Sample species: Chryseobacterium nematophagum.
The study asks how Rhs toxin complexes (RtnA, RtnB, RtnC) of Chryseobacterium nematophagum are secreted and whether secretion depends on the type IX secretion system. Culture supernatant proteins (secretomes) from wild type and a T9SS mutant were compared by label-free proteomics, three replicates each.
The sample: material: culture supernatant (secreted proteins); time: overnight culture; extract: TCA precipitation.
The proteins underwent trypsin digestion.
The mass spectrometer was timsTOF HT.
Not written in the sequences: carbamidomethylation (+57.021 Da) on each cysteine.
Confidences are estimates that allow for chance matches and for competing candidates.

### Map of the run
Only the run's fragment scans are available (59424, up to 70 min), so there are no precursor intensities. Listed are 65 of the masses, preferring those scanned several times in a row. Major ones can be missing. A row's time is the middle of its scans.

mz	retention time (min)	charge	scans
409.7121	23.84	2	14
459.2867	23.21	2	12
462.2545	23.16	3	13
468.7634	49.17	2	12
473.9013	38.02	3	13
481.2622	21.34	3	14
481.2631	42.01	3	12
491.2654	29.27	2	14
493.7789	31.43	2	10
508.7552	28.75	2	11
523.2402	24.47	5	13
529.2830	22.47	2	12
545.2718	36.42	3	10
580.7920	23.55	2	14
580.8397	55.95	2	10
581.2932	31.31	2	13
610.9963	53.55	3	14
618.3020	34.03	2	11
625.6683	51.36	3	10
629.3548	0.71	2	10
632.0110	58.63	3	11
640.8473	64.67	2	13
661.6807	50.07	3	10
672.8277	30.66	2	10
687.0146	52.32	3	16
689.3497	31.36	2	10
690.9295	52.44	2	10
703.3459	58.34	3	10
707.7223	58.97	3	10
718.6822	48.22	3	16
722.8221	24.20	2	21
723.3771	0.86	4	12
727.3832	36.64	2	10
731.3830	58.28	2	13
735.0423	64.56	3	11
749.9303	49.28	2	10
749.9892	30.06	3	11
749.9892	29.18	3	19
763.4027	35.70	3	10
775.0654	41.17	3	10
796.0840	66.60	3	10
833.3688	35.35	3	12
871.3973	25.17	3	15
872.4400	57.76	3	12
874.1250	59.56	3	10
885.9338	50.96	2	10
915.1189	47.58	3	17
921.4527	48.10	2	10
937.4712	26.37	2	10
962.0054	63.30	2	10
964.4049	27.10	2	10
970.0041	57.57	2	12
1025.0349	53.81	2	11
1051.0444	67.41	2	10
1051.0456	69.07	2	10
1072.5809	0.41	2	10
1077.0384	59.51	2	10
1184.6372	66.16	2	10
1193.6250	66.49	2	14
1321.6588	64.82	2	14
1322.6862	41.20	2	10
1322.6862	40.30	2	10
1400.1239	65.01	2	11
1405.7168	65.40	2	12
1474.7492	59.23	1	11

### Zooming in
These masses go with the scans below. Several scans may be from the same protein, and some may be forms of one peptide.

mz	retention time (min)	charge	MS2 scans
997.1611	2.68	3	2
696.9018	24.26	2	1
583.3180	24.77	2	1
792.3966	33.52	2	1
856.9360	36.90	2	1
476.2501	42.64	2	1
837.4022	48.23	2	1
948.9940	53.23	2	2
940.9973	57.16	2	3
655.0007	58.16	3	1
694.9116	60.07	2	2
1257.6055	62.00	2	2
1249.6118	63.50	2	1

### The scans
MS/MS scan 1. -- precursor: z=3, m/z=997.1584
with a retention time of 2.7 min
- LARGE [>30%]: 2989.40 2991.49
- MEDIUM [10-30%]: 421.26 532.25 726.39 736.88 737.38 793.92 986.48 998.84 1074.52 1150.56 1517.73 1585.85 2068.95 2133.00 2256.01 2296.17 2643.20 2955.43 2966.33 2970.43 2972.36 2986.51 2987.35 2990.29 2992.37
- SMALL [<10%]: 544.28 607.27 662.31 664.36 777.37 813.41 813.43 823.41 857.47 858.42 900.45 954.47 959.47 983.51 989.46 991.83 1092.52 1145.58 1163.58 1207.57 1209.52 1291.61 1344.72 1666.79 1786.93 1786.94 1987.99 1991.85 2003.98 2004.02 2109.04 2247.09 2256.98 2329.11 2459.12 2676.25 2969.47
Fragment ions:
421.26 y3+
726.39 y6+
813.43 y7+
823.41 y15++
857.47 b7+
900.45 y8+
959.47 y26+++
1074.52 y10+
1291.61 y24-H2O++
1344.72 b12+
1517.73 y14+
1585.85 b14+
1786.93 b16+
2003.98 y19+
2133.00 y20+
2247.09 b21-NH3+
Assignment: ILYPQEIESATVQINSESSSSSAFFVR (prob. 0.90)
Source protein: ORC1/DEAH AAA+ ATPase domain-containing protein (D1632_14535, A0A3M7LBG0)

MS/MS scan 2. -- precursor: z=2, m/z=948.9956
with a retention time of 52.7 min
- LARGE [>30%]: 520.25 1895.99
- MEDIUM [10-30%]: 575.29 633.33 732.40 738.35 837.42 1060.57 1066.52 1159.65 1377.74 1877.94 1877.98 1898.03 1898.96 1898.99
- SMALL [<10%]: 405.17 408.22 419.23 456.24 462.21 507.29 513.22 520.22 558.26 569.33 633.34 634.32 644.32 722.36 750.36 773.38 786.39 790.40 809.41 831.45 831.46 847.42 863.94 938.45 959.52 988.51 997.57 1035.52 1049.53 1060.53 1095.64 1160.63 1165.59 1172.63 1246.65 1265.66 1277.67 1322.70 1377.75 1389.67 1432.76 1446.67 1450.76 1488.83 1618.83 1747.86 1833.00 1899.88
Fragment ions:
405.17 y3-H2O+
456.24 y4-CH4SO+
520.25 y4+
558.26 b5-NH3+
569.33 y5-CH4SO+
575.29 b5+
633.33 y5+
732.40 y6+
738.35 b6+
790.40 y13++
809.41 a7+
831.46 y7+
837.42 b7+
863.94 y14++
938.45 b8+
959.52 y8+
1060.57 y9+
1066.52 b9+
1095.64 y10-CH4SO+
1159.65 y10+
1165.59 b10+
1246.65 b11-H2O+
1322.70 y11+
1377.74 b12+
1432.76 y12-H2O+
1450.76 y12+
Assignment: LGFEQYVTQVVIPM[+15.9949]EK (prob. 0.99)
Source protein: Transcription termination/antitermination protein NusG (nusG, A0A3M7L621)

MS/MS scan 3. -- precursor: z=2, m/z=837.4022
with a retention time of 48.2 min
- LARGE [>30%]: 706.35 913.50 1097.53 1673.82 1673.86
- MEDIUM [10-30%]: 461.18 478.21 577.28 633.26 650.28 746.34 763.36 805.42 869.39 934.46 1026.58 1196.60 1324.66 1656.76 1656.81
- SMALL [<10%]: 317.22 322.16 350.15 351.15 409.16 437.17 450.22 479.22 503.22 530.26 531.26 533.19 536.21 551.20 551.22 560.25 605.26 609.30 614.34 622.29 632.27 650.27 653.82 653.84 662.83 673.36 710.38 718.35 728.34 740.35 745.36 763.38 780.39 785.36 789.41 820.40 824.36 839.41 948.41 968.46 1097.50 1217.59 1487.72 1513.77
Fragment ions:
350.15 b2+
450.22 a3+
461.18 b3-NH3+
478.21 b3+
560.25 b4-NH3+
577.28 b4+
609.30 y5+
653.82 y11-H2O++
662.83 y11++
706.35 y6+
740.35 b5+
805.42 y7+
869.39 b6+
934.46 y8+
968.46 b7+
1097.53 y9+
1196.60 y10+
1324.66 y11+
1487.72 y12+
Assignment: WYQVYEVPFTDAR (prob. 0.99)
Source protein: Uncharacterized protein (D1632_14140, A0A3M7LB91)

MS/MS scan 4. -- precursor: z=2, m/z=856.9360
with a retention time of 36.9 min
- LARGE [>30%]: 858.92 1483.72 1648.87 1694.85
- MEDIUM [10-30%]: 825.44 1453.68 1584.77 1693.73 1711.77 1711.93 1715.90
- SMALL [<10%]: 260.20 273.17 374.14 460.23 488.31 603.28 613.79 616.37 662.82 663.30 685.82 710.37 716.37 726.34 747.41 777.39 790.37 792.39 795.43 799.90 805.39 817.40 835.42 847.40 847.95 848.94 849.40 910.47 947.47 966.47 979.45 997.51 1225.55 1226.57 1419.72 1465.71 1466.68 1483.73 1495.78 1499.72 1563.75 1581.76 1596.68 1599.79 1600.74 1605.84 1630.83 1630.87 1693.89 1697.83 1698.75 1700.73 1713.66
Fragment ions:
260.20 y2+
374.14 internal PM[+15.9949]E
488.31 y4+
603.28 b5+
616.37 y5+
662.82 b11++
716.37 b6+
747.41 y6+
910.47 y7+
966.47 b8+
997.51 y8+
1225.55 b10+
1419.72 y12-CH4SO+
1453.68 b12+
1465.71 y12-H2O+
1466.68 y12-NH3+
1483.72 y12+
1563.75 b13-H2O+
1581.76 b13+
1584.77 y13+
Assignment: KTPM[+15.9949]ELSYMQVEKI (prob. 0.99)
Source protein: Transcription termination/antitermination protein NusG (nusG, A0A3M7L621)

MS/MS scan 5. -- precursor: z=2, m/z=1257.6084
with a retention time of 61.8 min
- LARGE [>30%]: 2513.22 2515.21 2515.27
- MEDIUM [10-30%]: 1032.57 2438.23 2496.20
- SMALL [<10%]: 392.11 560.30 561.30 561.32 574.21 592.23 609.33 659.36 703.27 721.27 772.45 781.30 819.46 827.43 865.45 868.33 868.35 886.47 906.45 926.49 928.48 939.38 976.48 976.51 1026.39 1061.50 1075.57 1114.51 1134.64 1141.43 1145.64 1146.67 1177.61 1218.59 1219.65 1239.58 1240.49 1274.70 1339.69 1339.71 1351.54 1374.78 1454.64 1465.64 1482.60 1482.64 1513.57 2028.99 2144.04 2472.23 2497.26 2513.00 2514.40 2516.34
Fragment ions:
392.11 b3+
560.30 y5+
574.21 b5-H2O+
592.23 b5+
659.36 y6+
703.27 b6-H2O+
721.27 b6+
772.45 y7+
868.35 b7+
939.38 b8+
1026.39 b9+
1032.57 y9+
1141.43 b10+
1145.64 y10+
1240.49 b11+
1274.70 y11+
1351.54 b12-H2O+
1454.64 a13+
1482.64 b13+
Assignment: M[+15.9949]DELSEFASDVEIPYLVGENIK (prob. 0.99)
Source protein: Transcription termination/antitermination protein NusG (nusG, A0A3M7L621)

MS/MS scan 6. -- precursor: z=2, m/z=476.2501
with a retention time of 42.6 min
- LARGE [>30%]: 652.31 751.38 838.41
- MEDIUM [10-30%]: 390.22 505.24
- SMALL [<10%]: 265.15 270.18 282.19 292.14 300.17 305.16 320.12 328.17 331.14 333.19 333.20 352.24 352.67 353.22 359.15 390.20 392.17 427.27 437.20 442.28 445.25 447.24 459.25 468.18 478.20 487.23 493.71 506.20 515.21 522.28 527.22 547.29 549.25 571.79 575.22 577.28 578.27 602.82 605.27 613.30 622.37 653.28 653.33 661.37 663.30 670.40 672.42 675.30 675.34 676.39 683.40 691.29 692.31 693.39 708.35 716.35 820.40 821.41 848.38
Fragment ions:
282.19 b3-H2O+
320.12 internal FDG
333.20 y2+
390.22 y3+
487.23 y4-H2O+
505.24 y4+
506.20 internal FDGW
652.31 y5+
751.38 y6+
820.40 y7-H2O+
838.41 y7+
Assignment: ISVFDGWK (prob. 0.98)
Source protein: Uncharacterized protein (D1632_14140, A0A3M7LB91)

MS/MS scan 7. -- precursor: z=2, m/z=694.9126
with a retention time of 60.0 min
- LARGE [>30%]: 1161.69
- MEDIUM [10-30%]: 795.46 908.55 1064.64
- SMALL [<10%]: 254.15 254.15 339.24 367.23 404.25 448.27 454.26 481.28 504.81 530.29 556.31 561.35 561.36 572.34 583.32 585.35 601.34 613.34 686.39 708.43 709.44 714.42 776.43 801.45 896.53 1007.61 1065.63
Fragment ions:
254.15 internal PGV
367.23 internal IPGV
448.27 y4+
481.28 b5+
561.36 y5+
572.34 y11-H2O++
686.39 p-NH3++
708.43 y6+
795.46 y7+
908.55 y8+
1007.61 y9+
1064.64 y10+
1161.69 y11+
Assignment: NIPGVISFLSLTK (prob. 0.99)
Source protein: Transcription termination/antitermination protein NusG (nusG, A0A3M7L621)

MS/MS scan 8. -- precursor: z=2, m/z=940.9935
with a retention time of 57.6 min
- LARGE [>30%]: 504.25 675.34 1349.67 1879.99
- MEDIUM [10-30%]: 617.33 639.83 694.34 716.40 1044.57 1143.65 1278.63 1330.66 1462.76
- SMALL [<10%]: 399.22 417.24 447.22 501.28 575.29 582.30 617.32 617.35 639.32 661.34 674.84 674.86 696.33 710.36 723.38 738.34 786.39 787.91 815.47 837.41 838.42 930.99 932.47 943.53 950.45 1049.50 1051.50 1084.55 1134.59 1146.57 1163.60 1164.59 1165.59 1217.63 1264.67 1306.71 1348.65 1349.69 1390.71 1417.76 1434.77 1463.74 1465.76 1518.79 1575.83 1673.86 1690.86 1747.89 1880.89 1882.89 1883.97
Compared with scan 2, this peptide measures about 16.00 Da lighter. The peaks in common include that scan's b5+, b6+, b7+ and b10+. Moved by the same mass: scan 2's y4+ to 504.25, y5+ to 617.33, y6+ to 716.40, y7+ to 815.47, y8+ to 943.53.
Fragment ions:
447.22 b4+
504.25 y4+
575.29 b5+
617.33 y5+
716.40 y6+
738.34 b6+
815.47 y7+
837.41 b7+
932.47 p-NH3++
943.53 y8+
1044.57 y9+
1049.50 b9-NH3+
1143.65 y10+
1165.59 b10+
1264.67 b11+
1306.71 y11+
1417.76 y12-NH3+
1434.77 y12+
Assignment: LGFEQYVTQVVIPMEK (prob. 0.99)
Source protein: Transcription termination/antitermination protein NusG (nusG, A0A3M7L621)

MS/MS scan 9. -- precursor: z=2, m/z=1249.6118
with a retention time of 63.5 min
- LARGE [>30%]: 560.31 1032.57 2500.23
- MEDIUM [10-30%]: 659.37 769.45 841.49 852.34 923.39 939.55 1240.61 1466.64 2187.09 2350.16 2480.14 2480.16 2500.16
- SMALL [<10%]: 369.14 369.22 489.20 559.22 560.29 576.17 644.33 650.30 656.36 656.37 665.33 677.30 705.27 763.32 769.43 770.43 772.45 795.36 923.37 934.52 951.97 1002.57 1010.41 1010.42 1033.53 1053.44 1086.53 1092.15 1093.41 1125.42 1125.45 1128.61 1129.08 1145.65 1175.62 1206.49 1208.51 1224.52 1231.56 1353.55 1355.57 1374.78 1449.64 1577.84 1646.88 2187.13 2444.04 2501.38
Against scan 5, this peptide measures about 15.99 Da lighter. Recurring here: scan 5's y5+, y6+, y7+, y9+ and y10+. Shifted by that mass: scan 5's b6+ to 705.27, b7+ to 852.34, b8+ to 923.39, b9+ to 1010.41, b10+ to 1125.45.
Fragment ions:
489.20 b4+
560.31 y5+
659.37 y6+
705.27 b6+
772.45 y7+
852.34 b7+
923.39 b8+
1010.41 b9+
1032.57 y9+
1125.45 b10+
1145.65 y10+
1206.49 b11-H2O+
1224.52 b11+
1240.61 p-H2O++
1353.55 b12+
1466.64 b13+
1646.88 y15+
2350.16 y21-NH3+
Assignment: MDELSEFASDVEIPYLVGENIK (prob. 0.99)
Source protein: Transcription termination/antitermination protein NusG (nusG, A0A3M7L621)

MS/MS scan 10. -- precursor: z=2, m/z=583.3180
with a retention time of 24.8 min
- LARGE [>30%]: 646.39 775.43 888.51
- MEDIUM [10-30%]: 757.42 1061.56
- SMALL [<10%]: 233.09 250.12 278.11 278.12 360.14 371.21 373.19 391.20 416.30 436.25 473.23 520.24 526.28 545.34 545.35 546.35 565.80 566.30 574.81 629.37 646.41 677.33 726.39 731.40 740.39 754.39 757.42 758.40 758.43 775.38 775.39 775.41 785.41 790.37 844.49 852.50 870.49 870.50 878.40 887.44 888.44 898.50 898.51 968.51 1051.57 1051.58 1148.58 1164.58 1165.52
Fragment ions:
250.12 a2+
278.11 b2+
373.19 b3-H2O+
391.20 b3+
416.30 y3+
436.25 y7-NH3++
473.23 internal IETE
520.24 b4+
545.34 y4+
574.81 p-NH3++
629.37 y5-NH3+
646.39 y5+
757.42 y6-H2O+
758.40 y6-NH3+
758.43 y6-H2O+ isotope
775.43 y6+
870.50 y7-H2O+
888.51 y7+
1051.58 y8+
Assignment: NYIETEIKR (prob. 0.99)
Source protein: Transcription termination/antitermination protein NusG (nusG, A0A3M7L621)

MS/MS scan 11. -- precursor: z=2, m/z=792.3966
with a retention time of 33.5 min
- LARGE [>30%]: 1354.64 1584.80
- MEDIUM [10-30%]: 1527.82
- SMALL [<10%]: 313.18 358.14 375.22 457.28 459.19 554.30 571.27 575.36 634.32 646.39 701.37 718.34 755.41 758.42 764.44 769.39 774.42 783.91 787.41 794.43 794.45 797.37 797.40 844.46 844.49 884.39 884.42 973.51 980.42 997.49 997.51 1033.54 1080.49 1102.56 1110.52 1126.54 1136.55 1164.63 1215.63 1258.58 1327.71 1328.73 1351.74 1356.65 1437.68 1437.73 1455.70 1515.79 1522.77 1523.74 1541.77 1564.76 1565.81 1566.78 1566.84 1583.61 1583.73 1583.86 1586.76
Fragment ions:
358.14 internal PME
375.22 y3+
459.19 internal TPME
634.32 y5+
769.39 b7-H2O+
787.41 b7+
797.40 y6+
884.42 y7+
997.51 y8+
1126.54 y9+
1354.64 y11+
1437.68 b12+
1455.70 y12+
Assignment: KTPMELSYMQVEK (prob. 0.99)
Source protein: Transcription termination/antitermination protein NusG (nusG, A0A3M7L621)

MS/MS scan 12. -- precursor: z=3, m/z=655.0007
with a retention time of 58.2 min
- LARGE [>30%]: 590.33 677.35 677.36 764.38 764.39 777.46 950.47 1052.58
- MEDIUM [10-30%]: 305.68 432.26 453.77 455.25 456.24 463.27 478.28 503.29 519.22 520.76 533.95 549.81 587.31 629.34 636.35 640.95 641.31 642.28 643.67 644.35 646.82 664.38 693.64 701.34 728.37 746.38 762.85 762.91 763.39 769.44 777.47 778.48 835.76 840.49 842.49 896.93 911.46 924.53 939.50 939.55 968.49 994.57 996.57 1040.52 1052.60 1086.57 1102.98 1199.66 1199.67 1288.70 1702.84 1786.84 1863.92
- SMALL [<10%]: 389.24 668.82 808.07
Fragment ions: no ion series assigned
Assignment: no reliable match
Some peaks fit a peptide that may have been co-isolated: LGAVHSVIFAGFSSSAVASR (3+), giving b5+ 478.28, y5+ 503.29, y6+ 590.33, b7+ 664.38, y7+ 677.36, y8+ 764.39, y9+ 911.46, b9+ 924.53, y10+ 968.49, b12+ 1199.66

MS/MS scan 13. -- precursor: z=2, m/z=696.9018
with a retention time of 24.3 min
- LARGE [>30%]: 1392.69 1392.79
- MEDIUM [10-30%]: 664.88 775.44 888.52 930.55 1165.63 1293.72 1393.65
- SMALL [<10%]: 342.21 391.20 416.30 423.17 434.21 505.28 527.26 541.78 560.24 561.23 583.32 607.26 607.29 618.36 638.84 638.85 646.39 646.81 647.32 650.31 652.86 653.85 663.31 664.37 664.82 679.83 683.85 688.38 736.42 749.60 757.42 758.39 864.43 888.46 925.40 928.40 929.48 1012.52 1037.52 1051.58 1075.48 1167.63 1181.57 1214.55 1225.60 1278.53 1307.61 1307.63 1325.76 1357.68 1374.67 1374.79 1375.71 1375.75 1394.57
Relative to scan 10, the neutral mass is about 227.17 Da heavier. The peaks in common include that scan's y3+, y5+, y6+, y7+ and y8+. Shifted by that mass: scan 10's b2+ to 505.28 (b4+ here), b3+ to 618.36 (b5+ here).
Fragment ions:
342.21 b3+
391.20 internal NYI
416.30 y3+
505.28 b4+
583.32 y9++
618.36 b5+
638.85 y10-NH3++
646.39 y5+
688.38 p-NH3++
757.42 y6-H2O+
758.39 y6-NH3+
775.44 y6+
888.52 y7+
1051.58 y8+
1165.63 y9+
1293.72 y10+
1392.79 p+
Assignment: VKNYIETEIKR (prob. 0.99)
Source protein: Transcription termination/antitermination protein NusG (nusG, A0A3M7L621)

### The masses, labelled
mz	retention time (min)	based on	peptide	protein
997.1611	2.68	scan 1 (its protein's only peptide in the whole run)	ILYPQEIESATVQINSESSSSSAFFVR	ORC1/DEAH AAA+ ATPase domain-containing protein (A0A3M7LBG0) (rests on one peptide)
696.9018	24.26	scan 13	VKNYIETEIKR	nusG
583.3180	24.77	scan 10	NYIETEIKR	nusG
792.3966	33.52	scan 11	KTPMELSYMQVEK	nusG
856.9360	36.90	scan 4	KTPM[+15.9949]ELSYMQVEKI	nusG
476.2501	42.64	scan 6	ISVFDGWK	Uncharacterized protein (A0A3M7LB91)
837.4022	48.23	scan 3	WYQVYEVPFTDAR	Uncharacterized protein (A0A3M7LB91)
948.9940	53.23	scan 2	LGFEQYVTQVVIPM[+15.9949]EK	nusG
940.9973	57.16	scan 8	LGFEQYVTQVVIPMEK	nusG
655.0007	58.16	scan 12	not assigned	-
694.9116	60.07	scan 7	NIPGVISFLSLTK	nusG
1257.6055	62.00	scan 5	M[+15.9949]DELSEFASDVEIPYLVGENIK	nusG
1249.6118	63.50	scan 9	MDELSEFASDVEIPYLVGENIK	nusG

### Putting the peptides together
- Scans 2, 4, 5, 7, 8, 9, 10, 11 and 13: 7 peptides of Transcription termination/antitermination protein NusG (nusG, A0A3M7L621). These scans cover residues 19-45, 82-94, 113-134 and 167-180 of its 180 residues.
- Scans 3 and 6: 2 peptides of Uncharacterized protein (D1632_14140, A0A3M7LB91). These scans cover residues 20-32 and 63-70 of its 277 residues.